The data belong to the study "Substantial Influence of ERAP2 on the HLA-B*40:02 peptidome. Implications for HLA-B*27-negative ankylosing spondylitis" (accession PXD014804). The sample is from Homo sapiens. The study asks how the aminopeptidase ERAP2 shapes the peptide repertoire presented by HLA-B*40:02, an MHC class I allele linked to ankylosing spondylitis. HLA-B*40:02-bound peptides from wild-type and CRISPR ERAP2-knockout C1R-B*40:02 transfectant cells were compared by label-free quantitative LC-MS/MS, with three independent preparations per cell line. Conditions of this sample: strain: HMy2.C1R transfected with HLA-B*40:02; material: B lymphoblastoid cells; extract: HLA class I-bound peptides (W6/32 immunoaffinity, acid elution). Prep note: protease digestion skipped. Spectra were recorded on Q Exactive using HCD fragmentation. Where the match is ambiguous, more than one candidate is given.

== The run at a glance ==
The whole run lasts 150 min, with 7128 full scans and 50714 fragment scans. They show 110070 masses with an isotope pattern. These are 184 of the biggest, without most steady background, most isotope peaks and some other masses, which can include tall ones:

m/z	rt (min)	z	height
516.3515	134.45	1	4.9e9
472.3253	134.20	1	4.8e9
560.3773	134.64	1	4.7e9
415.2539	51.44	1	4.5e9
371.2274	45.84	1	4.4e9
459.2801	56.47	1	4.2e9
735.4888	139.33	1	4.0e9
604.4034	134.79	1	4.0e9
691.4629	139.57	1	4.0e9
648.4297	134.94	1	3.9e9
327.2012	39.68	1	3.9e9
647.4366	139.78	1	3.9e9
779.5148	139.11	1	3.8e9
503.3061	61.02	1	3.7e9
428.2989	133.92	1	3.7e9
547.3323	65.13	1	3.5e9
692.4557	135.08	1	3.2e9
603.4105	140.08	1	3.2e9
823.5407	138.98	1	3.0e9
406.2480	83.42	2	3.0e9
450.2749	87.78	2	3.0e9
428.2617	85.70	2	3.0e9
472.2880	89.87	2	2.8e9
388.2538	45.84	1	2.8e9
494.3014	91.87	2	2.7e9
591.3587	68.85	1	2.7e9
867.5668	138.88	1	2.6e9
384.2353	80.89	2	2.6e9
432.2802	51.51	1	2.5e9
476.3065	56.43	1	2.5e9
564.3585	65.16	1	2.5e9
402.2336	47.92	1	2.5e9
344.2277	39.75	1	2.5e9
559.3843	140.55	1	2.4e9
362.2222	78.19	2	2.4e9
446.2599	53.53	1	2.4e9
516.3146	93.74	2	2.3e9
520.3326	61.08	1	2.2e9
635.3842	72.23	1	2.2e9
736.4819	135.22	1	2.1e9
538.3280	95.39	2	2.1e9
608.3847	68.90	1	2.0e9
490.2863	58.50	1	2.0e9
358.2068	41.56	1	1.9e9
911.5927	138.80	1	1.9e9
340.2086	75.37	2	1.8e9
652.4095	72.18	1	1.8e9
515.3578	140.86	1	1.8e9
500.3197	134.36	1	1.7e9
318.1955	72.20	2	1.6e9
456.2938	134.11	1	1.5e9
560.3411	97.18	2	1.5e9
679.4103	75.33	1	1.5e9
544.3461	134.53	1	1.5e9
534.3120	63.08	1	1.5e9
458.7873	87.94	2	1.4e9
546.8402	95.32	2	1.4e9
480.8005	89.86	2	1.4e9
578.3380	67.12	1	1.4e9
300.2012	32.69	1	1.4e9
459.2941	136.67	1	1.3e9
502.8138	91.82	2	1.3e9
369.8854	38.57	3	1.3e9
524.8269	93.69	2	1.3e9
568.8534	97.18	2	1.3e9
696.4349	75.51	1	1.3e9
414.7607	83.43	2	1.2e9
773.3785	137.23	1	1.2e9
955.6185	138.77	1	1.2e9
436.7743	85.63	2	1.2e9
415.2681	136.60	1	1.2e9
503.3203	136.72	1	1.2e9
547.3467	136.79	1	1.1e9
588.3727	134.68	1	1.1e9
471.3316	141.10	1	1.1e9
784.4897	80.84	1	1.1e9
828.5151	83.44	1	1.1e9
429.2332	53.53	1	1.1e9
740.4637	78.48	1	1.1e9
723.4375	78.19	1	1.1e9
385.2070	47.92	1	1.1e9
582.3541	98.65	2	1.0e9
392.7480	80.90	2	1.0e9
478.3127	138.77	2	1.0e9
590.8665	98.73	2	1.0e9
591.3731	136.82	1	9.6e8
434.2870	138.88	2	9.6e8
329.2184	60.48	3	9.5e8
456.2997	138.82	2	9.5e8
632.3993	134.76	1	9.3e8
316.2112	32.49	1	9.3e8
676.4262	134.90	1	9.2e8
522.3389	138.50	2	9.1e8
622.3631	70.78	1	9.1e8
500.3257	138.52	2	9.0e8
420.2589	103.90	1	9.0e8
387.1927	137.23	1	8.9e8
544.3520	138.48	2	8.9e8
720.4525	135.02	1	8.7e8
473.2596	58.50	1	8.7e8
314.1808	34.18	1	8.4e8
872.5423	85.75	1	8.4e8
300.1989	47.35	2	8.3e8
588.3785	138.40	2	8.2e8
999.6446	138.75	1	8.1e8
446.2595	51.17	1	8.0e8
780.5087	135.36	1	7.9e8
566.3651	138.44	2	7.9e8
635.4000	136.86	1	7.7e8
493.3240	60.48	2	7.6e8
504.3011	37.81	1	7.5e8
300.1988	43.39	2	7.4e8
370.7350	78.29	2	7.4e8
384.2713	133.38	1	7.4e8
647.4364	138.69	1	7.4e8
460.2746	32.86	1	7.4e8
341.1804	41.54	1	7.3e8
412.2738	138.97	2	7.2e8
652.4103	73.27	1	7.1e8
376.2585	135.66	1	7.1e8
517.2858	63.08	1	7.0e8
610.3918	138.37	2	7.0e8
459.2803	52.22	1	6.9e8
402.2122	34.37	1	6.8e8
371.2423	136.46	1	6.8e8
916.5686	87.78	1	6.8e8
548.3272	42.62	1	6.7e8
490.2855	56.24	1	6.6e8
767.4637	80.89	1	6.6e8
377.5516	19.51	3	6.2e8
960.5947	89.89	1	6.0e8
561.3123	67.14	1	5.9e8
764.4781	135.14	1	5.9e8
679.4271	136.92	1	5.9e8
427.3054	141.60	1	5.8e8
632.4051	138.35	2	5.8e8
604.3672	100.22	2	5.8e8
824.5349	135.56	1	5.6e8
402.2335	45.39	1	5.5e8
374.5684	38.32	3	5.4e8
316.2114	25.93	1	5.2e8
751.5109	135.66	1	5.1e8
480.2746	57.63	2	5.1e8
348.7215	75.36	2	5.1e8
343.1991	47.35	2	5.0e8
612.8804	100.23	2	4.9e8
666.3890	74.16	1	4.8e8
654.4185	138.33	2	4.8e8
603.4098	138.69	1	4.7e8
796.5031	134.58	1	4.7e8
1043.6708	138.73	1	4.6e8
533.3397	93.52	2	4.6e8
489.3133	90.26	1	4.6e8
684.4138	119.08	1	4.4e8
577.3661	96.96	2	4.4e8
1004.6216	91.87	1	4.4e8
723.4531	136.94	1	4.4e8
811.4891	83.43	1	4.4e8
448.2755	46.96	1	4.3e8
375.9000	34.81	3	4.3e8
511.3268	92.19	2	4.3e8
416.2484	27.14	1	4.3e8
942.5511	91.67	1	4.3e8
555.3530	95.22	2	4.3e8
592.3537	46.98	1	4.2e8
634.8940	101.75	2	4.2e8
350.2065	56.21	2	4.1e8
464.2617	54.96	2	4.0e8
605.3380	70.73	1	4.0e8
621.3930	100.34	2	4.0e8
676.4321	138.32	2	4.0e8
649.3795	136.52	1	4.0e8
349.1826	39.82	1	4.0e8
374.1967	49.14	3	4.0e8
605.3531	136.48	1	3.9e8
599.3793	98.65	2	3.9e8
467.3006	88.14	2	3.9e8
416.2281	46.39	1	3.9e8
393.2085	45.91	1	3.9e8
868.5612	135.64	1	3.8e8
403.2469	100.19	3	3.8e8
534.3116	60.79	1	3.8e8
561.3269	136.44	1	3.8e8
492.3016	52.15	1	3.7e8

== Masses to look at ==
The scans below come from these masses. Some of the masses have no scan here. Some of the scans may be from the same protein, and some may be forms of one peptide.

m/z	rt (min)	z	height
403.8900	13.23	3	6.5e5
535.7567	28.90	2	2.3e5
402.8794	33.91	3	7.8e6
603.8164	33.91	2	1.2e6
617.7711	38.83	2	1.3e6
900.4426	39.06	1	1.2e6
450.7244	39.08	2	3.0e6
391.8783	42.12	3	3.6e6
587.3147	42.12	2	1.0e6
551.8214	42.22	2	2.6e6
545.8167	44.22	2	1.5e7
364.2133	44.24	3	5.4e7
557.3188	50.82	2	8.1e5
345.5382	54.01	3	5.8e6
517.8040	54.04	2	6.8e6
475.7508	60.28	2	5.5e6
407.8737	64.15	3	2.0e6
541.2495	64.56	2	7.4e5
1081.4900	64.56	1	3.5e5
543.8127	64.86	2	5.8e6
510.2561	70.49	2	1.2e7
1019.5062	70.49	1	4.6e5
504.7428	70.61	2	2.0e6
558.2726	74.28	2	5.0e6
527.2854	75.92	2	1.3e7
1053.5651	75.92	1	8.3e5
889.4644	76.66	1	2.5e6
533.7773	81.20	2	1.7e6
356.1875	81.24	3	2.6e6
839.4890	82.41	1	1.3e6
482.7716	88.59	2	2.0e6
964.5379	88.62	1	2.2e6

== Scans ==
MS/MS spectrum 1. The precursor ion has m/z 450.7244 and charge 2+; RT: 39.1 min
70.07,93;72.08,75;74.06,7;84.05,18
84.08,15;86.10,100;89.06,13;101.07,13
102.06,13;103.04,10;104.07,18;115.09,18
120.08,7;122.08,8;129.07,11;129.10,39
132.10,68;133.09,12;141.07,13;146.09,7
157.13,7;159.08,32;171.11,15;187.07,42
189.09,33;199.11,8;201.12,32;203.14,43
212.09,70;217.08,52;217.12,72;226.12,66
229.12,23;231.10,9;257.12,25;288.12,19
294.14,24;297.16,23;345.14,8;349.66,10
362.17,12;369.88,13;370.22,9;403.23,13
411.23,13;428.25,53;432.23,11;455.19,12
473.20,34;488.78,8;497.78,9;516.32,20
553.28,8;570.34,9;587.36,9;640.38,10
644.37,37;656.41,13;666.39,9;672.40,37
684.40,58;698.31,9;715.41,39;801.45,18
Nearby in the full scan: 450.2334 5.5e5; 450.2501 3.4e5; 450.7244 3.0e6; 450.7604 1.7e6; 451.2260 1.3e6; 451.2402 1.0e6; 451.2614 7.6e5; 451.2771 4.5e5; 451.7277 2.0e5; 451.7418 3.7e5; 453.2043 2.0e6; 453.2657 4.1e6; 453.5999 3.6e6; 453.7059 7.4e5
Peaks accounted for:
| m/z | ion |
|---|---|
| 132.10 | y1 +L |
| 203.14 | y2 +A |
| 428.25 | y4 +PQ |
| 217.08 | b2 +SE |
| 288.12 | b3 +A |
| 345.14 | b4 +G |
| 473.20 | b5 +Q |
| 698.31 | b7 +PQ |
| 411.23 | y4-NH3 |
| 455.19 | b5-H2O |
| 189.09 | a2 |
| 257.12 | internal-AGQ |
| 297.16 | internal-PQA |
| 70.07 | Imm-P |
| 84.05 | Imm-E-H2O |
| 86.10 | Imm-L/I |
| 101.07 | Imm-Q |
| 102.06 | Imm-E |
Top hit: SEAGQPQAL [0.70]; or GTEGQPQAI [0.30]
Another precursor seems to contribute: GEAGAIERV/2 at m/z 451.24, with b2 187.07, y3 403.23, y4 516.32, y5 587.36, y6 644.37, y7 715.41

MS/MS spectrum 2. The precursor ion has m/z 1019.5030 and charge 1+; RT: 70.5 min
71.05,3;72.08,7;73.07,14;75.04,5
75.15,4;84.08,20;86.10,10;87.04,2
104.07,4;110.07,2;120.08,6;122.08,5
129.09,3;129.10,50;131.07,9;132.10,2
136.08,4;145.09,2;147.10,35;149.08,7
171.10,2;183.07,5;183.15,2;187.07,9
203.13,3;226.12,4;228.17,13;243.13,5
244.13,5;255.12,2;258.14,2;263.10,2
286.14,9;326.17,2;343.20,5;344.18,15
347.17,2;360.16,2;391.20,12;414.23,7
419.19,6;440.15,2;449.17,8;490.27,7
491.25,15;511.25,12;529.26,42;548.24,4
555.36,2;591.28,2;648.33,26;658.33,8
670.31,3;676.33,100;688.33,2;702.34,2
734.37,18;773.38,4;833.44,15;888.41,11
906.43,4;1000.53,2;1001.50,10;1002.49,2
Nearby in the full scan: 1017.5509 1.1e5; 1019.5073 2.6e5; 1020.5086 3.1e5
Peaks accounted for:
| m/z | ion |
|---|---|
| 132.10 | y1 +L |
| 344.18 | y3 +PD |
| 491.25 | y4 +F |
| 734.37 | y6 +KD |
| 833.44 | y7 +V |
| 187.07 | b2 +GE |
| 286.14 | b3 +V |
| 414.23 | b4 +K |
| 529.26 | b5 +D |
| 676.33 | b6 +F |
| 773.38 | b7 +P |
| 888.41 | b8 +D |
| 326.17 | y3-H2O |
| 511.25 | b5-H2O |
| 658.33 | b6-H2O |
| 258.14 | a3 |
| 648.33 | a6 |
| 1001.50 | parent-H2O |
| 228.17 | internal-VK |
| 244.13 | internal-KD |
| 263.10 | internal-DF |
| 343.20 | internal-VKD |
| 360.16 | internal-DFP |
| 391.20 | internal-KDF |
| 490.27 | internal-VKDF |
| 72.08 | Imm-V |
| 84.08 | Imm-K-NH3 |
| 86.10 | Imm-L/I |
| 120.08 | Imm-F |
Top hit: GEVKDFPDL [0.99]

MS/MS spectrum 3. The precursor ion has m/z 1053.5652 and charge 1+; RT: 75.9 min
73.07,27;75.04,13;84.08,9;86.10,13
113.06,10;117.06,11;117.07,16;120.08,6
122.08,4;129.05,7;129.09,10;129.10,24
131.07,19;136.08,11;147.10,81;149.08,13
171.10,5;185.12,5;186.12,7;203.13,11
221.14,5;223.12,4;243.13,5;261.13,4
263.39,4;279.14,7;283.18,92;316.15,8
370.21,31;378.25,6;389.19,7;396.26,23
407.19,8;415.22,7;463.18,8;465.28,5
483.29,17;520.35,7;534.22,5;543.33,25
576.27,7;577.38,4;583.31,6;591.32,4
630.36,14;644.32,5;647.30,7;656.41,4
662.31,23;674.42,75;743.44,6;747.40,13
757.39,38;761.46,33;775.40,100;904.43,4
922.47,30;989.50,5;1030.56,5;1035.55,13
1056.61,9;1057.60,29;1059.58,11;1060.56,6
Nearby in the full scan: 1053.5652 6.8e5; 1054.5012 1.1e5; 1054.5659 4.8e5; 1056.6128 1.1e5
Peaks accounted for:
| m/z | ion |
|---|---|
| 520.35 | y4 |
| 577.38 | y5 +G |
| 674.42 | y6 +P |
| 761.46 | y7 +S |
| 534.22 | b5 |
| 662.31 | b6 +K |
| 775.40 | b7 +I |
| 922.47 | b8 +F |
| 743.44 | y7-H2O |
| 757.39 | b7-H2O |
| 747.40 | a7 |
| 1035.55 | parent-H2O |
| 283.18 | internal-PGK |
| 370.21 | internal-SPGK |
| 396.26 | internal-PGKI |
| 543.33 | internal-PGKIF |
| 84.08 | Imm-K-NH3 |
| 86.10 | Imm-L/I |
| 120.08 | Imm-F |
| 136.08 | Imm-Y |
Top hit: YESPGKIFL [0.99]

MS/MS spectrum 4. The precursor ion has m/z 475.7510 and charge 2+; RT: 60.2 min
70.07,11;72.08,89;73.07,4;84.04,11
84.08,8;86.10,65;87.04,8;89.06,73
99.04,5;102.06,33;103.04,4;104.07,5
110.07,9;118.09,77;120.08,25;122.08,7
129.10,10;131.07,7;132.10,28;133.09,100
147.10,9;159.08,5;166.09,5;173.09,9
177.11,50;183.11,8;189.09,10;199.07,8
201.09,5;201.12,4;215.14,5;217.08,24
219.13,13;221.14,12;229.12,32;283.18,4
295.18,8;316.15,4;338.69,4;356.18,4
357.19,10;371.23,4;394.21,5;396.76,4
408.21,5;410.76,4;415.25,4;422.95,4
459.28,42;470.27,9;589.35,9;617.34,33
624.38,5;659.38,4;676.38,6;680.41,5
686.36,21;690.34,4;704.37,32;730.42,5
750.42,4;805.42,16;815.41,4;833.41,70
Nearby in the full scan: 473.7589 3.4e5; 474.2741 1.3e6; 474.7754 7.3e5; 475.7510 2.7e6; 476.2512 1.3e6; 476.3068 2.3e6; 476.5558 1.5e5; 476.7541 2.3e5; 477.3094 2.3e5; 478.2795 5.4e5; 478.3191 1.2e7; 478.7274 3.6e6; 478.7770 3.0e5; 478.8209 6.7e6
Peaks accounted for:
| m/z | ion |
|---|---|
| 118.09 | y1 +V |
| 750.42 | y6 |
| 201.09 | b2 +AE |
| 357.19 | b3 +R |
| 470.27 | b4 +I |
| 617.34 | b5 +F |
| 704.37 | b6 +S |
| 833.41 | b7 +E |
| 229.12 | y2-H2O |
| 316.15 | y3-H2O |
| 686.36 | b6-H2O |
| 815.41 | b7-H2O |
| 408.21 | b7-H2O^2 |
| 173.09 | a2 |
| 589.35 | a5 |
| 676.38 | a6 |
| 805.42 | a7 |
| 189.09 | internal-SE-CO |
| 199.07 | internal-SE-H2O |
| 217.08 | internal-SE |
| 72.08 | Imm-V |
| 84.04 | Imm-E-H2O |
| 86.10 | Imm-L/I |
| 102.06 | Imm-E |
| 120.08 | Imm-F |
Top hit: AERIFSEV [0.99]

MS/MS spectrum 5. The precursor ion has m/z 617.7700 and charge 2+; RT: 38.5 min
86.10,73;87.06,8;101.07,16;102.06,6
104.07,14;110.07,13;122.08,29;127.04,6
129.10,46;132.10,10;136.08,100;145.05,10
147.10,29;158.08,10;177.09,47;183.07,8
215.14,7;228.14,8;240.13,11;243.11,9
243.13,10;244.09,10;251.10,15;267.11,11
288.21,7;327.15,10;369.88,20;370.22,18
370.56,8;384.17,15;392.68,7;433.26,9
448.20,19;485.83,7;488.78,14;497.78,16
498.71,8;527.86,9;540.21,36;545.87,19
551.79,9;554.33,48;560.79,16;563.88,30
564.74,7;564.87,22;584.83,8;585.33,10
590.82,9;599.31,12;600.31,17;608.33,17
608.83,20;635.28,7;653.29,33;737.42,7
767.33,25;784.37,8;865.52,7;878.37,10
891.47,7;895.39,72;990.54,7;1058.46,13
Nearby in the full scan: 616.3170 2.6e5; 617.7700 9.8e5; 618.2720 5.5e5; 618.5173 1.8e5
Peaks accounted for:
| m/z | ion |
|---|---|
| 177.09 | y2 +SA |
| 267.11 | b2 +HE |
| 540.21 | b5 +SGE |
| 653.29 | b6 +L |
| 327.15 | b6^2 |
| 767.33 | b7 +N |
| 384.17 | b7^2 |
| 895.39 | b8 +Q |
| 448.20 | b8^2 |
| 1058.46 | b9 +Y |
| 635.28 | b6-H2O |
| 878.37 | b8-NH3 |
| 564.74 | b10-NH3^2 |
| 215.14 | internal-EL-CO |
| 228.14 | internal-LN |
| 243.11 | internal-NQ |
| 243.13 | internal-EL |
| 251.10 | internal-YS |
| 86.10 | Imm-L/I |
| 87.06 | Imm-N |
| 101.07 | Imm-Q |
| 102.06 | Imm-E |
| 110.07 | Imm-H |
| 136.08 | Imm-Y |
Top hit: HESGELNQYSA [0.99]

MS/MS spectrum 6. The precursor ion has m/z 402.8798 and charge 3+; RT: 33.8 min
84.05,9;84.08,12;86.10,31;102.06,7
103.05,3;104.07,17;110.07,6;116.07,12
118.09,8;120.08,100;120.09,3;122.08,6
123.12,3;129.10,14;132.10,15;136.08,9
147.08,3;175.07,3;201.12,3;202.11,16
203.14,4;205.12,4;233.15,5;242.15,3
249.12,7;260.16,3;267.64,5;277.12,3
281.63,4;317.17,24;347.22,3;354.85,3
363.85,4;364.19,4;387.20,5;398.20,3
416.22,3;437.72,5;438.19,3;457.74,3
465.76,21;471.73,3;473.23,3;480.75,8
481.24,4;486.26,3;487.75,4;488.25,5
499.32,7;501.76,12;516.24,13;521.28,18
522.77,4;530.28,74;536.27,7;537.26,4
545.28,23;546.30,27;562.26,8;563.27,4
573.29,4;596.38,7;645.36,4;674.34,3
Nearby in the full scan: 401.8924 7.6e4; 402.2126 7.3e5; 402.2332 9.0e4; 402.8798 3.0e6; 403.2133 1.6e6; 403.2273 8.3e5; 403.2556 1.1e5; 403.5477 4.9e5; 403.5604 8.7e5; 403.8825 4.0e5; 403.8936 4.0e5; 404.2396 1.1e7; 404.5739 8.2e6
Peaks accounted for:
| m/z | ion |
|---|---|
| 118.09 | y1 +V |
| 205.12 | y2 +S |
| 546.30 | y5 +GRQ |
| 645.36 | y6 +V |
| 465.76 | y8^2 +RE |
| 530.28 | y9^2 +E |
| 277.12 | b2 +FE |
| 562.26 | b4 +RE |
| 281.63 | b4^2 |
| 437.72 | b7^2 +VGR |
| 501.76 | b8^2 +Q |
| 545.28 | b9^2 +S |
| 521.28 | y9-H2O^2 |
| 536.27 | b9-H2O^2 |
| 249.12 | a2 |
| 84.05 | Imm-E-H2O |
| 102.06 | Imm-E |
| 120.08 | Imm-F |
Top hit: FEREVGRQSV [0.99]

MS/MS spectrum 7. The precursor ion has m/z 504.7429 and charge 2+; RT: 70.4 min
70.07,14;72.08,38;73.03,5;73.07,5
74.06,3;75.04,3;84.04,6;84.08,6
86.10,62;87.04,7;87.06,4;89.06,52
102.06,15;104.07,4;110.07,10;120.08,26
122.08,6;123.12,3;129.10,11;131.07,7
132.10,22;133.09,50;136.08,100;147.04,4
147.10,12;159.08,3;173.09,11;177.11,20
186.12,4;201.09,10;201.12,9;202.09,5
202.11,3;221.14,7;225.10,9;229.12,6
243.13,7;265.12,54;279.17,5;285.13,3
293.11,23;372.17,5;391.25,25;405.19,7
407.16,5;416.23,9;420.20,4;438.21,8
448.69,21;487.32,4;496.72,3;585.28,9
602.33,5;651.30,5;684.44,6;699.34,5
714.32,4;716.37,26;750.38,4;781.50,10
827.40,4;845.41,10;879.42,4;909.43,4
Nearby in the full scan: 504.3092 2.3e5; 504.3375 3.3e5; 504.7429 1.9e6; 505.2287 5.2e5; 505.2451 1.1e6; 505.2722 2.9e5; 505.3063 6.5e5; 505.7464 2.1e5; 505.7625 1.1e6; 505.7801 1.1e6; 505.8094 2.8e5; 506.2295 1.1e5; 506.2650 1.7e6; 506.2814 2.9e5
Peaks accounted for:
| m/z | ion |
|---|---|
| 132.10 | y1 +L |
| 279.17 | y2 +F |
| 416.23 | y3 +H |
| 602.33 | y5 +VS |
| 716.37 | y6 +N |
| 845.41 | y7 +E |
| 293.11 | b2 +YE |
| 407.16 | b3 +N |
| 699.34 | y6-NH3 |
| 827.40 | y7-H2O |
| 265.12 | a2 |
| 225.10 | internal-SH |
| 285.13 | internal-HF |
| 372.17 | internal-SHF |
| 438.21 | internal-NVSH |
| 72.08 | Imm-V |
| 84.04 | Imm-E-H2O |
| 86.10 | Imm-L/I |
| 87.06 | Imm-N |
| 102.06 | Imm-E |
| 110.07 | Imm-H |
| 120.08 | Imm-F |
| 136.08 | Imm-Y |
Top hit: YENVSHFL [0.99]

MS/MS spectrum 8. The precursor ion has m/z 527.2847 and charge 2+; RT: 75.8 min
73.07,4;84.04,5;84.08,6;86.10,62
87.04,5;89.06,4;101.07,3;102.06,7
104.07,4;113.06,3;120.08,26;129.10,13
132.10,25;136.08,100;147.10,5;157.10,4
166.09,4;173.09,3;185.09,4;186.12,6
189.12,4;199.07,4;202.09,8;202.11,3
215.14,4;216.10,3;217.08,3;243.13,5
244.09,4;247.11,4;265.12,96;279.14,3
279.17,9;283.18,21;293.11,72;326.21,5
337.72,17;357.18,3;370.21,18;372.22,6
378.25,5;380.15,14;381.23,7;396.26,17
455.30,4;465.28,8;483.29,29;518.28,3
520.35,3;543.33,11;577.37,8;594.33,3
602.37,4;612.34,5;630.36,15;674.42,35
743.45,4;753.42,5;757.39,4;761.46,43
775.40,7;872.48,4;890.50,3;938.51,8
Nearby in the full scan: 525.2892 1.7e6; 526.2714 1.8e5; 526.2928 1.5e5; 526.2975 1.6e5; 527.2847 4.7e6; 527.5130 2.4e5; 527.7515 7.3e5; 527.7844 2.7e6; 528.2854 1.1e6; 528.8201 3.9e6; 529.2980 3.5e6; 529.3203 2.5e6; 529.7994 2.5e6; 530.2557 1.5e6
Same neutral mass as scan 3, at another charge and at about the same time. The peaks in common include scan 3's b7, y4, y5, y6 and y7.
Peaks accounted for:
| m/z | ion |
|---|---|
| 132.10 | y1 +L |
| 279.17 | y2 +F |
| 520.35 | y4 +KI |
| 577.37 | y5 +G |
| 674.42 | y6 +P |
| 337.72 | y6^2 |
| 761.46 | y7 +S |
| 381.23 | y7^2 |
| 890.50 | y8 +E |
| 293.11 | b2 +YE |
| 380.15 | b3 +S |
| 775.40 | b7 |
| 743.45 | y7-H2O |
| 372.22 | y7-H2O^2 |
| 872.48 | y8-H2O |
| 757.39 | b7-H2O |
| 265.12 | a2 |
| 518.28 | parent-H2O^2 |
| 157.10 | internal-SP-CO |
| 185.09 | internal-SP |
| 186.12 | internal-GK |
| 199.07 | internal-ES-H2O |
| 217.08 | internal-ES |
| 283.18 | internal-PGK |
| 370.21 | internal-SPGK |
| 396.26 | internal-PGKI |
| 543.33 | internal-PGKIF |
| 84.04 | Imm-E-H2O |
| 84.08 | Imm-K-NH3 |
| 86.10 | Imm-L/I |
| 102.06 | Imm-E |
| 120.08 | Imm-F |
| 136.08 | Imm-Y |
Top hit: YESPGKIFL [0.99]

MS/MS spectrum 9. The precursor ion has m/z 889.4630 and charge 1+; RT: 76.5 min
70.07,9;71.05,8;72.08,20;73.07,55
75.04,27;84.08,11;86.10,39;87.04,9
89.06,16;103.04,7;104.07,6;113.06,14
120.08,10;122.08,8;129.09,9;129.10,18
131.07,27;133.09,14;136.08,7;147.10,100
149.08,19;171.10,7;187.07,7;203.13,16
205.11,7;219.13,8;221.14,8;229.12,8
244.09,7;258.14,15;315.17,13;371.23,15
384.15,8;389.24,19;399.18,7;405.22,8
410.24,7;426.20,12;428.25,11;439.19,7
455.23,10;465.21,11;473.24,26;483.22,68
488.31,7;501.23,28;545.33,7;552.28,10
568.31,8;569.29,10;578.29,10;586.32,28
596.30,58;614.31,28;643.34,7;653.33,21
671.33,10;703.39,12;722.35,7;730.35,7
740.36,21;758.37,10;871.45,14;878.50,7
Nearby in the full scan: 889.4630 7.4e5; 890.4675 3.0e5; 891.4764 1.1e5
Peaks accounted for:
| m/z | ion |
|---|---|
| 219.13 | y2 +SL |
| 389.24 | y4 +LG |
| 488.31 | y5 +V |
| 545.33 | y6 +G |
| 703.39 | y8 +GT |
| 187.07 | b2 +GE |
| 244.09 | b3 +G |
| 501.23 | b6 +TGV |
| 614.31 | b7 +L |
| 671.33 | b8 +G |
| 758.37 | b9 +S |
| 258.14 | y3-H2O |
| 371.23 | y4-H2O |
| 384.15 | b5-H2O |
| 483.22 | b6-H2O |
| 596.30 | b7-H2O |
| 653.33 | b8-H2O |
| 740.36 | b9-H2O |
| 473.24 | a6 |
| 586.32 | a7 |
| 643.34 | a8 |
| 871.45 | parent-H2O |
| 315.17 | internal-GTGV |
| 72.08 | Imm-V |
| 86.10 | Imm-L/I |
Top hit: GEGTGVLGSL [0.99]

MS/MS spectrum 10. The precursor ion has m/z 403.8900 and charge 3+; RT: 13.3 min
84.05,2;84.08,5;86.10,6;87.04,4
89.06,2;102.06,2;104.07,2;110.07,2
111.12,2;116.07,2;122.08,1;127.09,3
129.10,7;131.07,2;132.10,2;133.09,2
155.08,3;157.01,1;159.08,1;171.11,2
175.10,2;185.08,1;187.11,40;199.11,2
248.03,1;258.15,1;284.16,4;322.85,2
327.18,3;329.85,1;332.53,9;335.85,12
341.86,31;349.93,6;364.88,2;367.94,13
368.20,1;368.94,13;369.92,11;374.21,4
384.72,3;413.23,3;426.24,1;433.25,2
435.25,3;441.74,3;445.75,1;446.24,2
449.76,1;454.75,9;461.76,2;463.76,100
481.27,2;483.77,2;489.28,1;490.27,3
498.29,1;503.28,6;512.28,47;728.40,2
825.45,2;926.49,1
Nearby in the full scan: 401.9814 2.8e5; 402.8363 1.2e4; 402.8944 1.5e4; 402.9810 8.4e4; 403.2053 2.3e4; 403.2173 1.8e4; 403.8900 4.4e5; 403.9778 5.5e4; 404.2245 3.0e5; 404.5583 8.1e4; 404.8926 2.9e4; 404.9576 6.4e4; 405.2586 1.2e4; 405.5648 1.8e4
Peaks accounted for:
| m/z | ion |
|---|---|
| 187.11 | y2 +PA |
| 284.16 | y3 +P |
| 384.72 | b6^2 |
| 435.25 | b7^2 +T |
| 463.76 | b8^2 +G |
| 512.28 | b9^2 +P |
| 426.24 | b7-H2O^2 |
| 454.75 | b8-H2O^2 |
| 503.28 | b9-H2O^2 |
| 127.09 | internal-GP-CO |
| 155.08 | internal-GP |
| 159.08 | internal-TG |
| 171.11 | internal-PT-CO |
| 199.11 | internal-PT |
| 84.05 | Imm-E-H2O |
| 84.08 | Imm-K-NH3 |
| 102.06 | Imm-E |
Top hit: REKEKPTGPPA [0.90]

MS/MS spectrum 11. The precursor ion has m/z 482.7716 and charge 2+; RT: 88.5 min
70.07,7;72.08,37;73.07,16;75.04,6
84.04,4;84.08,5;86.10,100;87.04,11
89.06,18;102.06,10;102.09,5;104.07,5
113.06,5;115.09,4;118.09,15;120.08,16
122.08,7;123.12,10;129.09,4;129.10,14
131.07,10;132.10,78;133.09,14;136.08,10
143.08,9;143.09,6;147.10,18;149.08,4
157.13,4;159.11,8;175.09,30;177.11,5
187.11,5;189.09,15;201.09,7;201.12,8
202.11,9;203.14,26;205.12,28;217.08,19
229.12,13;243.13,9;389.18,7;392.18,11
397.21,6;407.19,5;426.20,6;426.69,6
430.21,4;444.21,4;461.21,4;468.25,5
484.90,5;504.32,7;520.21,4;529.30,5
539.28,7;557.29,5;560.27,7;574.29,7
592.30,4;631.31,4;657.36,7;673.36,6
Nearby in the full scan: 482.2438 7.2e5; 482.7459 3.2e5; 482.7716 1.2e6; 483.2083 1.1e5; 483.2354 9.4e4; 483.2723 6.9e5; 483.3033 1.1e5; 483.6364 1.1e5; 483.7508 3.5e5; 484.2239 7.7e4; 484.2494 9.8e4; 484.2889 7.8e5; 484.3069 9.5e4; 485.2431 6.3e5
Peaks accounted for:
| m/z | ion |
|---|---|
| 132.10 | y1 +L |
| 203.14 | y2 +A |
| 229.12 | b2 +VE |
| 392.18 | b3 +Y |
| 592.30 | b5 +IS |
| 574.29 | b5-H2O |
| 673.36 | b6-H2O |
| 201.12 | a2 |
| 72.08 | Imm-V |
| 84.04 | Imm-E-H2O |
| 86.10 | Imm-L/I |
| 102.06 | Imm-E |
| 136.08 | Imm-Y |
Top hit: VEYISVAAL [0.99]

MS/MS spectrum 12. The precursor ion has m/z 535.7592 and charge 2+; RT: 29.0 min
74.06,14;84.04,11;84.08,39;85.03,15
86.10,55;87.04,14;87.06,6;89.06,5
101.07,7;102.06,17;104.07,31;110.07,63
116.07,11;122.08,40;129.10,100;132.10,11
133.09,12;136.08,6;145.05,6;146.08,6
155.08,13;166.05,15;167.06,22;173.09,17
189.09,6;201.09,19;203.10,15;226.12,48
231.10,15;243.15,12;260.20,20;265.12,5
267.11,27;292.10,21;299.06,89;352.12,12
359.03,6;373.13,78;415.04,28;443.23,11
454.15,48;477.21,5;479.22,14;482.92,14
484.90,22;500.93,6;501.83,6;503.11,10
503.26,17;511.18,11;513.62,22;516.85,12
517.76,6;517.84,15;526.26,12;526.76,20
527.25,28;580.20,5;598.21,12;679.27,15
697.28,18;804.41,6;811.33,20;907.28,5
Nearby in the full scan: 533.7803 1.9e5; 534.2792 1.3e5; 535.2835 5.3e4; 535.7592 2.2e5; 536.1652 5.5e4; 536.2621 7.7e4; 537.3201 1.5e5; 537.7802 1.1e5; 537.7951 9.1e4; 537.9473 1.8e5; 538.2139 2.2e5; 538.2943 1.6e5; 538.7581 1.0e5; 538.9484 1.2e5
Peaks accounted for:
| m/z | ion |
|---|---|
| 132.10 | y1 +L |
| 260.20 | y2 +K |
| 804.41 | y7 |
| 267.11 | b2 +HE |
| 511.18 | b4 +DE |
| 598.21 | b5 +S |
| 697.28 | b6 +V |
| 811.33 | b7 +N |
| 580.20 | b5-H2O |
| 679.27 | b6-H2O |
| 526.76 | parent-H2O^2 |
| 527.25 | parent-NH3^2 |
| 84.04 | Imm-E-H2O |
| 84.08 | Imm-K-NH3 |
| 86.10 | Imm-L/I |
| 87.06 | Imm-N |
| 102.06 | Imm-E |
| 110.07 | Imm-H |
Top hit: HEDESVNKL [0.99]

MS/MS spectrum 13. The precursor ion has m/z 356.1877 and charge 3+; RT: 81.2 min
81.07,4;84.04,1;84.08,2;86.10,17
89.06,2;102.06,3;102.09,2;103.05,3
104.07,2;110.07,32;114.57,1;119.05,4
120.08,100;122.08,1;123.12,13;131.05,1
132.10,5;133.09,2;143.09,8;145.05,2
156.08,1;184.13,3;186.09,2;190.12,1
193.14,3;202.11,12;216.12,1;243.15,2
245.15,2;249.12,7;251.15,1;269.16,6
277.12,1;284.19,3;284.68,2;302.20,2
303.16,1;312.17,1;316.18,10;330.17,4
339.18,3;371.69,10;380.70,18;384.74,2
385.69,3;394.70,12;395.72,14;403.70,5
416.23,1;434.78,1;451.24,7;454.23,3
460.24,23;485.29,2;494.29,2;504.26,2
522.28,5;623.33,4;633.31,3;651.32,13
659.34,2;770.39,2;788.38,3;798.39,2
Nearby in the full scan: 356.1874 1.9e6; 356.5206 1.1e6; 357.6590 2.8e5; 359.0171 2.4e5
Peaks accounted for:
| m/z | ion |
|---|---|
| 132.10 | y1 +L |
| 269.16 | y2 +H |
| 416.23 | y3 +F |
| 395.72 | y6^2 +ARF |
| 460.24 | y7^2 +E |
| 277.12 | b2 +FE |
| 504.26 | b4 +AR |
| 651.32 | b5 +F |
| 798.39 | b6 +F |
| 251.15 | y2-H2O |
| 451.24 | y7-H2O^2 |
| 633.31 | b5-H2O |
| 249.12 | a2 |
| 623.33 | a5 |
| 522.28 | internal-ARFF |
| 84.04 | Imm-E-H2O |
| 86.10 | Imm-L/I |
| 102.06 | Imm-E |
| 110.07 | Imm-H |
| 120.08 | Imm-F |
Top hit: FEARFFHL [0.99]

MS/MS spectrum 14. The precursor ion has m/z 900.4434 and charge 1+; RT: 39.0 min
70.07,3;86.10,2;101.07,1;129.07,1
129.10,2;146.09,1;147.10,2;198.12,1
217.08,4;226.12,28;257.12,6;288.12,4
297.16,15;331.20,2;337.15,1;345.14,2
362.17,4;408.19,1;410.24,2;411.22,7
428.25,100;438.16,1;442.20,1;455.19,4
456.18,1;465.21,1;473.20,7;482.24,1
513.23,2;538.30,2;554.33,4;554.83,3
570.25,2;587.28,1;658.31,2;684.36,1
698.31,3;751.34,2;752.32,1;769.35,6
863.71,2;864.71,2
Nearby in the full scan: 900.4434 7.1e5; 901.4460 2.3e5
Peaks accounted for:
| m/z | ion |
|---|---|
| 331.20 | y3 +QAL |
| 428.25 | y4 +P |
| 684.36 | y7 +AGQ |
| 217.08 | b2 +SE |
| 288.12 | b3 +A |
| 345.14 | b4 +G |
| 473.20 | b5 +Q |
| 570.25 | b6 +P |
| 698.31 | b7 +Q |
| 769.35 | b8 +A |
| 410.24 | y4-H2O |
| 411.22 | y4-NH3 |
| 455.19 | b5-H2O |
| 456.18 | b5-NH3 |
| 751.34 | b8-H2O |
| 752.32 | b8-NH3 |
| 129.07 | internal-AG |
| 198.12 | internal-QP-CO |
| 226.12 | internal-QP |
| 257.12 | internal-AGQ |
| 297.16 | internal-PQA |
| 70.07 | Imm-P |
| 86.10 | Imm-L/I |
| 101.07 | Imm-Q |
Top hit: SEAGQPQAL [0.99]

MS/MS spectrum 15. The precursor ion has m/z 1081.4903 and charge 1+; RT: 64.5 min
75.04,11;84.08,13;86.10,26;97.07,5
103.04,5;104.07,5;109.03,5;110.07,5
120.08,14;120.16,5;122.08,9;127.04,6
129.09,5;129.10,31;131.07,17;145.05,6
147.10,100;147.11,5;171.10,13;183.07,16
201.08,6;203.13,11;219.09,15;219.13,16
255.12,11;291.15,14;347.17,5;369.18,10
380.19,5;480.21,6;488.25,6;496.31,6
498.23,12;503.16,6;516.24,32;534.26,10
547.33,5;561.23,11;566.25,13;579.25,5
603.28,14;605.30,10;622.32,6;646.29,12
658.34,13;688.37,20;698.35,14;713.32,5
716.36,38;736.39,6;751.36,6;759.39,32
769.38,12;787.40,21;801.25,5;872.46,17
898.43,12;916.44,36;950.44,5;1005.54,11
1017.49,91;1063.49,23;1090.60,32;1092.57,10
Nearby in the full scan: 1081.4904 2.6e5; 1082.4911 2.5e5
Peaks accounted for:
| m/z | ion |
|---|---|
| 566.25 | y5 |
| 713.32 | y6 +F |
| 369.18 | b3 +(pyro)-QEK |
| 516.24 | b4 +F |
| 603.28 | b5 +S |
| 716.36 | b6 +L |
| 787.40 | b7 +A |
| 916.44 | b8 +E |
| 498.23 | b4-H2O |
| 698.35 | b6-H2O |
| 769.38 | b7-H2O |
| 898.43 | b8-H2O |
| 488.25 | a4 |
| 688.37 | a6 |
| 1017.49 | parent-CH4SO |
| 84.08 | Imm-K-NH3 |
| 86.10 | Imm-L/I |
| 120.08 | Imm-F |
Top hit: (pyro)-QEKFSLAEM(ox) [0.99]

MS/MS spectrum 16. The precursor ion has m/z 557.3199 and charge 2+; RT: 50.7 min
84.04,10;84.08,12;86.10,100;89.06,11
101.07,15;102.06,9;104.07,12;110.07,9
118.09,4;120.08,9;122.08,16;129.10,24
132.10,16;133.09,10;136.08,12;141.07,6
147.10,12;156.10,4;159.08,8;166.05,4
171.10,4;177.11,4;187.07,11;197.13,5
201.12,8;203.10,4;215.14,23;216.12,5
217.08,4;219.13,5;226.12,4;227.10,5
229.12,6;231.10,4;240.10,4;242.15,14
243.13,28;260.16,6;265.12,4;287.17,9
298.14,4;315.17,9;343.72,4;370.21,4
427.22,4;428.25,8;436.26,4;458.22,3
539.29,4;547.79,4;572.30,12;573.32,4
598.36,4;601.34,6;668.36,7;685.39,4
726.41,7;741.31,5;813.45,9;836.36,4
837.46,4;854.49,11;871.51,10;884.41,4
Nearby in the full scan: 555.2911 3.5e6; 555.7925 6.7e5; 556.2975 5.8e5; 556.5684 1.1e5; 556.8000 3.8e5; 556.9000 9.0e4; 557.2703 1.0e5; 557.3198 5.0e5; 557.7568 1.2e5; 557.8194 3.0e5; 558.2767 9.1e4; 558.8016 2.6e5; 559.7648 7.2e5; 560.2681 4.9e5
Peaks accounted for:
| m/z | ion |
|---|---|
| 132.10 | y1 +L |
| 260.16 | y2 +Q |
| 871.51 | y7 |
| 436.26 | y7^2 |
| 243.13 | b2 +LE |
| 598.36 | b5 +NKL |
| 726.41 | b6 +Q |
| 242.15 | y2-H2O |
| 370.21 | y3-H2O |
| 837.46 | b7-NH3 |
| 215.14 | a2 |
| 84.04 | Imm-E-H2O |
| 84.08 | Imm-K-NH3 |
| 86.10 | Imm-L/I |
| 101.07 | Imm-Q |
| 102.06 | Imm-E |
Top hit: LENKLQQQL [0.95]

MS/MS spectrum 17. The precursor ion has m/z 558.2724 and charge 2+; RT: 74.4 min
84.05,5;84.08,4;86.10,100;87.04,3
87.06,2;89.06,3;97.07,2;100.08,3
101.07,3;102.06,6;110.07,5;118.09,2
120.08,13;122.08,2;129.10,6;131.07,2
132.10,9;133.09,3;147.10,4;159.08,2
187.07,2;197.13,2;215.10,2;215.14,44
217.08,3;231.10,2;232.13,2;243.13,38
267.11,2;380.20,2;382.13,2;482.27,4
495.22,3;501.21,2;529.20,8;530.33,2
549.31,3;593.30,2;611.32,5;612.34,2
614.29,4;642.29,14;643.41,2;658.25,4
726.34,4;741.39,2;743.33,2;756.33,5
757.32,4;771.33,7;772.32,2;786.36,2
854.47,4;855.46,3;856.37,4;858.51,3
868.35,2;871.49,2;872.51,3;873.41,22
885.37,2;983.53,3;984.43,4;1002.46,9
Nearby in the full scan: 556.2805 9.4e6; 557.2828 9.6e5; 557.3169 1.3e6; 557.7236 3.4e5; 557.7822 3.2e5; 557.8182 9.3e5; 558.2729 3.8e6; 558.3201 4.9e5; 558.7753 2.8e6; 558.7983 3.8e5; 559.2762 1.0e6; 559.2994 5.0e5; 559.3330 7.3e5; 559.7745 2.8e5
Peaks accounted for:
| m/z | ion |
|---|---|
| 118.09 | y1 +V |
| 232.13 | y2 +N |
| 482.27 | y4 +HI |
| 611.32 | y5 +E |
| 726.34 | y6 +D |
| 873.41 | y7 +F |
| 1002.46 | y8 +E |
| 243.13 | b2 +IE |
| 771.33 | b6 |
| 100.08 | y1-H2O |
| 215.10 | y2-NH3 |
| 593.30 | y5-H2O |
| 856.37 | y7-NH3 |
| 984.43 | y8-H2O |
| 215.14 | a2 |
| 743.33 | a6 |
| 267.11 | internal-EH |
| 380.20 | internal-EHI |
| 382.13 | internal-DEH |
| 495.22 | internal-DEHI |
| 529.20 | internal-FDEH |
| 84.05 | Imm-E-H2O |
| 86.10 | Imm-L/I |
| 87.06 | Imm-N |
| 102.06 | Imm-E |
| 110.07 | Imm-H |
| 120.08 | Imm-F |
Top hit: IEFDEHINV [0.99]

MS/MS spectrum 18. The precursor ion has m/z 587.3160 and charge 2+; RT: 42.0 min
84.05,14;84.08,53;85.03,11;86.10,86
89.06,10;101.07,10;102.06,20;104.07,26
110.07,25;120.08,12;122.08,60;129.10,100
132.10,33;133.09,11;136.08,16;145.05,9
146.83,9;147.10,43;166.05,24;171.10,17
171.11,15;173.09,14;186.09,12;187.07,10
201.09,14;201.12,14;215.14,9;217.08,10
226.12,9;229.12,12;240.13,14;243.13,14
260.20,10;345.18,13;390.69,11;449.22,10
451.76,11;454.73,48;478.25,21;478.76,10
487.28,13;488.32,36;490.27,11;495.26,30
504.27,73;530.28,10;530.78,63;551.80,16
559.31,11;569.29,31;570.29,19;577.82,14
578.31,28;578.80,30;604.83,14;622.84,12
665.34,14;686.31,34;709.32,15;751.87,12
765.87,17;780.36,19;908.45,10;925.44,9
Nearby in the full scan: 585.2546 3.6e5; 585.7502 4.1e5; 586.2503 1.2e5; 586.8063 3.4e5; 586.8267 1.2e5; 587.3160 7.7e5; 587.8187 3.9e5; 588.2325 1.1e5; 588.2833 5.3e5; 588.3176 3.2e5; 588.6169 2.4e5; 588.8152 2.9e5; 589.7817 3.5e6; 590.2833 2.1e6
Peaks accounted for:
| m/z | ion |
|---|---|
| 132.10 | y1 +L |
| 488.32 | y4 +IRS |
| 487.28 | y8^2 |
| 551.80 | y9^2 +E |
| 201.09 | b2 +AE |
| 686.31 | b6 |
| 478.25 | b8^2 +IR |
| 201.12 | y2-H2O |
| 478.76 | y8-NH3^2 |
| 173.09 | a2 |
| 578.31 | parent-H2O^2 |
| 578.80 | parent-NH3^2 |
| 84.05 | Imm-E-H2O |
| 86.10 | Imm-L/I |
| 102.06 | Imm-E |
Top hit: AEREAEIRSL [0.95]

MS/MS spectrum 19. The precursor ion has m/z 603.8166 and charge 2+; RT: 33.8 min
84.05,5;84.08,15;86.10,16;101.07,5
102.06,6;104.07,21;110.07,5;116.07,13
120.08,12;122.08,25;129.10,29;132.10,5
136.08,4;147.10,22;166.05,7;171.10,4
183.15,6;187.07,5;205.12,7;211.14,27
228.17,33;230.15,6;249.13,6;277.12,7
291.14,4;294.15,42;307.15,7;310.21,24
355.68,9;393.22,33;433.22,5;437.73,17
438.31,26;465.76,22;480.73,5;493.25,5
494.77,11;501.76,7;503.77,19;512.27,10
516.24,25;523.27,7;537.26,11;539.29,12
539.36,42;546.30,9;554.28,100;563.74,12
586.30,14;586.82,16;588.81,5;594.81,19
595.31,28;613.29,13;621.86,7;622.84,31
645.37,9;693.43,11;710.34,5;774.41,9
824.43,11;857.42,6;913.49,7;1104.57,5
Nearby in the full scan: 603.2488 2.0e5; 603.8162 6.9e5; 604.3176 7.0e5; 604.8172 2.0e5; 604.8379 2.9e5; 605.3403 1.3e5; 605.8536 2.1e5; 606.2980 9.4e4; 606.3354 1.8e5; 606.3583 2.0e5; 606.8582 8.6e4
The same neutral mass as scan 6, at another charge and at about the same time. Recurring here: that scan's b2, b7^2, b8^2, y2, y5, y6 and y8^2.
Peaks accounted for:
| m/z | ion |
|---|---|
| 205.12 | y2 +SV |
| 546.30 | y5 +GRQ |
| 645.37 | y6 +V |
| 774.41 | y7 +E |
| 465.76 | y8^2 +R |
| 277.12 | b2 +FE |
| 433.22 | b3 +R |
| 437.73 | b7^2 |
| 501.76 | b8^2 +Q |
| 913.49 | y8-NH3 |
| 857.42 | b7-NH3 |
| 493.25 | b8-NH3^2 |
| 249.13 | a2 |
| 594.81 | parent-H2O^2 |
| 595.31 | parent-NH3^2 |
| 84.05 | Imm-E-H2O |
| 101.07 | Imm-Q |
| 102.06 | Imm-E |
| 120.08 | Imm-F |
Top hit: FEREVGRQSV [0.99]

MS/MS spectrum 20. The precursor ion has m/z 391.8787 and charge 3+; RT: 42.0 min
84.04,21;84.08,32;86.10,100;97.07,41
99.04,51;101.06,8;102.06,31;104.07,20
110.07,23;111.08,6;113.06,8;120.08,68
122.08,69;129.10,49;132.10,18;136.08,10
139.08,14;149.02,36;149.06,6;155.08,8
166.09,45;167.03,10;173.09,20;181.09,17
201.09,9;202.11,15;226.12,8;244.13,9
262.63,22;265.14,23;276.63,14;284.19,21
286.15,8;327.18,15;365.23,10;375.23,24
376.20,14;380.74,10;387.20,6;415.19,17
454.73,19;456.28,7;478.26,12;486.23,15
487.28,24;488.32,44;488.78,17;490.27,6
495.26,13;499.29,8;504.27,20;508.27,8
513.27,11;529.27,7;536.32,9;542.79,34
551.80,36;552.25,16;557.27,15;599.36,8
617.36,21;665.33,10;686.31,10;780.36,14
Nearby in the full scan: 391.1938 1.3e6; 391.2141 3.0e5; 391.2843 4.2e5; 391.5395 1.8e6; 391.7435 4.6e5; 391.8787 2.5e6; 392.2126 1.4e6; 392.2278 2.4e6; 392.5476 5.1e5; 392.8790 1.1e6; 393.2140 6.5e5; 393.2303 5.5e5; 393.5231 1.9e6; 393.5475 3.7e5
Same neutral mass as scan 18, at another charge and at about the same time. The peaks in common include that scan's b2, b6, y1, y4, y8^2 and y9^2.
Peaks accounted for:
| m/z | ion |
|---|---|
| 132.10 | y1 +L |
| 375.23 | y3 +RS |
| 488.32 | y4 +I |
| 617.36 | y5 +E |
| 487.28 | y8^2 +REA |
| 551.80 | y9^2 +E |
| 201.09 | b2 +AE |
| 486.23 | b4 +RE |
| 557.27 | b5 +A |
| 686.31 | b6 +E |
| 599.36 | y5-H2O |
| 542.79 | y9-H2O^2 |
| 173.09 | a2 |
| 529.27 | a5 |
| 415.19 | internal-ERE |
| 84.04 | Imm-E-H2O |
| 86.10 | Imm-L/I |
| 102.06 | Imm-E |
Top hit: AEREAEIRSL [0.99]

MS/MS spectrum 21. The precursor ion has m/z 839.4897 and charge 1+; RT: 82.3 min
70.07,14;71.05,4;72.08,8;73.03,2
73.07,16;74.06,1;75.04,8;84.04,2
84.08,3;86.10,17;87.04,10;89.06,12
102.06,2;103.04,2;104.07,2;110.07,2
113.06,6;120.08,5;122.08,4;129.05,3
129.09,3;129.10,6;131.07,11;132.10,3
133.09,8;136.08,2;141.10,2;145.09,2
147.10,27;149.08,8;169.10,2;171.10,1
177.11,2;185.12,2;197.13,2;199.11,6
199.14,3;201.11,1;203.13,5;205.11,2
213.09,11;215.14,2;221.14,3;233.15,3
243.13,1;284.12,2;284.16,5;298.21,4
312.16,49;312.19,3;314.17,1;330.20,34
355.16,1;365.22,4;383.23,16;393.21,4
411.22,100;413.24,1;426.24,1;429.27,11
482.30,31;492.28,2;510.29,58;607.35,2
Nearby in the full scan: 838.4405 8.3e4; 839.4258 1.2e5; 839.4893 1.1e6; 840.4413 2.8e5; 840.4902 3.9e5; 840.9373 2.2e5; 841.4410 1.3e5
Peaks accounted for:
| m/z | ion |
|---|---|
| 132.10 | y1 +L |
| 233.15 | y2 +T |
| 330.20 | y3 +P |
| 429.27 | y4 +V |
| 213.09 | b2 +PD |
| 312.16 | b3 +V |
| 411.22 | b4 +V |
| 510.29 | b5 +V |
| 607.35 | b6 +P |
| 215.14 | y2-H2O |
| 312.19 | y3-H2O |
| 393.21 | b4-H2O |
| 492.28 | b5-H2O |
| 284.16 | a3 |
| 383.23 | a4 |
| 482.30 | a5 |
| 197.13 | internal-VP |
| 199.11 | internal-PT |
| 199.14 | internal-VV |
| 298.21 | internal-VVV |
| 314.17 | internal-DVV |
| 413.24 | internal-DVVV |
| 70.07 | Imm-P |
| 72.08 | Imm-V |
| 74.06 | Imm-T |
| 86.10 | Imm-L/I |
Top hit: PDVVVPTL [0.95]

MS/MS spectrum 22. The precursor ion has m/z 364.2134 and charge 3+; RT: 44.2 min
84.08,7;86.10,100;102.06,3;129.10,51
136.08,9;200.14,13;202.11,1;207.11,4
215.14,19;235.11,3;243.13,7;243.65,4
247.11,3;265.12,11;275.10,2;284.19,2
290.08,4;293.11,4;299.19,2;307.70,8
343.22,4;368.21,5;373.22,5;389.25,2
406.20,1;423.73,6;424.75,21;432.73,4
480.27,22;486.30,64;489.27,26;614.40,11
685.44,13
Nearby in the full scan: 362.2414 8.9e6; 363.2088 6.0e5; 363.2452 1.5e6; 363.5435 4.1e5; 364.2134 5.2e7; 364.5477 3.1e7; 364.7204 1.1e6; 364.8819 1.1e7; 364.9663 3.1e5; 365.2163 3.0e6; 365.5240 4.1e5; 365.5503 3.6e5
Peaks accounted for:
| m/z | ion |
|---|---|
| 389.25 | y3 +TRL |
| 486.30 | y4 +P |
| 243.65 | y4^2 |
| 614.40 | y5 +K |
| 307.70 | y5^2 |
| 685.44 | y6 +A |
| 343.22 | y6^2 |
| 424.75 | y7^2 +Y |
| 489.27 | y8^2 +E |
| 243.13 | b2 +IE |
| 406.20 | b3 +Y |
| 480.27 | b8^2 |
| 299.19 | y5-NH3^2 |
| 215.14 | a2 |
| 200.14 | internal-AK |
| 207.11 | internal-YA-CO |
| 235.11 | internal-YA |
| 265.12 | internal-EY-CO |
| 275.10 | internal-EY-H2O |
| 293.11 | internal-EY |
| 84.08 | Imm-K-NH3 |
| 86.10 | Imm-L/I |
| 102.06 | Imm-E |
| 136.08 | Imm-Y |
Top hit: IEYAKPTRL [0.99]

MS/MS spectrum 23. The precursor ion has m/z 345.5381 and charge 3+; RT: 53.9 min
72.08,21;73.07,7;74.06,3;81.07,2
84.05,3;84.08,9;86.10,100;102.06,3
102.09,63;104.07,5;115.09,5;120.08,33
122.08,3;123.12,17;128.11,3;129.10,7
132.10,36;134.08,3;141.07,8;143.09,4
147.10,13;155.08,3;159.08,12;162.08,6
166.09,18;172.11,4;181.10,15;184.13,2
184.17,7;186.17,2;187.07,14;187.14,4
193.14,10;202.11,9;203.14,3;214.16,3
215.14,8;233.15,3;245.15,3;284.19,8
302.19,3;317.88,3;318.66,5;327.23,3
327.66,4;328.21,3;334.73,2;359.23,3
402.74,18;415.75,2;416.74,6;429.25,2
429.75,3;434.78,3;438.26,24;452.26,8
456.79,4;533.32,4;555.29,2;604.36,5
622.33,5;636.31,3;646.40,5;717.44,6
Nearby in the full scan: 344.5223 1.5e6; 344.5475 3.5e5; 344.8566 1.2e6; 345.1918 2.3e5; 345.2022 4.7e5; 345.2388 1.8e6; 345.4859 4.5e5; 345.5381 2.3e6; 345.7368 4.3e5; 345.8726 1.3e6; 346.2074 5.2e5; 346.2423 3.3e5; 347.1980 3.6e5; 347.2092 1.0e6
Peaks accounted for:
| m/z | ion |
|---|---|
| 132.10 | y1 +L |
| 203.14 | y2 +A |
| 187.07 | b2 +GE |
| 622.33 | b6 |
| 416.74 | b8^2 +PL |
| 452.26 | b9^2 +A |
| 159.08 | a2 |
| 84.05 | Imm-E-H2O |
| 84.08 | Imm-K-NH3 |
| 86.10 | Imm-L/I |
| 102.06 | Imm-E |
Top hit: GELKHGPLAL [0.90]

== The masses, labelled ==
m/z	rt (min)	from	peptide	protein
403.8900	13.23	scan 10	REKEKPTGPPA	AIF1
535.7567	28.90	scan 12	HEDESVNKL	PPIP5K1
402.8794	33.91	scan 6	FEREVGRQSV	ITGB7
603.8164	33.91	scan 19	FEREVGRQSV	ITGB7
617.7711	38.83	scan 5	HESGELNQYSA	EIF3I
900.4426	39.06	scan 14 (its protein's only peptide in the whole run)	SEAGQPQAL	RRP1B (rests on one peptide)
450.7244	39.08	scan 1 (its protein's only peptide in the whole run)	SEAGQPQAL (uncertain)	RRP1B, if the peptide is right (rests on one peptide)
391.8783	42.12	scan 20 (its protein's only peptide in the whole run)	AEREAEIRSL	HAUS5 (rests on one peptide)
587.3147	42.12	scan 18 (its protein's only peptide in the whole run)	AEREAEIRSL	HAUS5 (rests on one peptide)
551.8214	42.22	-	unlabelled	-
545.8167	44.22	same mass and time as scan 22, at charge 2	IEYAKPTRL	HNRNPL
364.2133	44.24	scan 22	IEYAKPTRL	HNRNPL
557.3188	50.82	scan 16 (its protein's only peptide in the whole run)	LENKLQQQL	EEA1 (rests on one peptide)
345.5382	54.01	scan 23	GELKHGPLAL	GFPT1 (or a close relative)
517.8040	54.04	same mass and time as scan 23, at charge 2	GELKHGPLAL	GFPT1 (or a close relative)
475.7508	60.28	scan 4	AERIFSEV	CDC27
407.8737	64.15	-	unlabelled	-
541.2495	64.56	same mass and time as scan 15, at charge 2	(pyro)-QEKFSLAEM(ox)	CDC27
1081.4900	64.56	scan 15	(pyro)-QEKFSLAEM(ox)	CDC27
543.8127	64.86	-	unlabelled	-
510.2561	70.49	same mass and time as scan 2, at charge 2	GEVKDFPDL	GGA2
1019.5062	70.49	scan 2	GEVKDFPDL	GGA2
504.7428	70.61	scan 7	YENVSHFL	SLC25A32
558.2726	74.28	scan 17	IEFDEHINV	FERMT3
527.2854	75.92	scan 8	YESPGKIFL	MIS18BP1
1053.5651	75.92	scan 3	YESPGKIFL	MIS18BP1
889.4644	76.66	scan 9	GEGTGVLGSL	ESYT1
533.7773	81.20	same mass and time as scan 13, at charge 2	FEARFFHL	EIF3I
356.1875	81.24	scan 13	FEARFFHL	EIF3I
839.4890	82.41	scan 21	PDVVVPTL	DYNC1H1
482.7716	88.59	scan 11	VEYISVAAL	SLC25A32
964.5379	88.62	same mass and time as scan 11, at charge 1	VEYISVAAL	SLC25A32

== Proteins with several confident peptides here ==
- Scans 4 and 15: 2 peptides of Cell division cycle protein 27 homolog (CDC27, P30260). These scans cover residues 518-525 and 648-656 of its 824 residues.
- Scans 5 and 13: 2 peptides of Eukaryotic translation initiation factor 3 subunit I (EIF3I, Q13347). These scans cover residues 165-175 and 265-272 of its 325 residues.
- Scans 7 and 11: 2 peptides of Solute carrier family 25 member 32 (SLC25A32, Q9H2D1). These scans cover residues 225-233 and 300-307 of its 315 residues.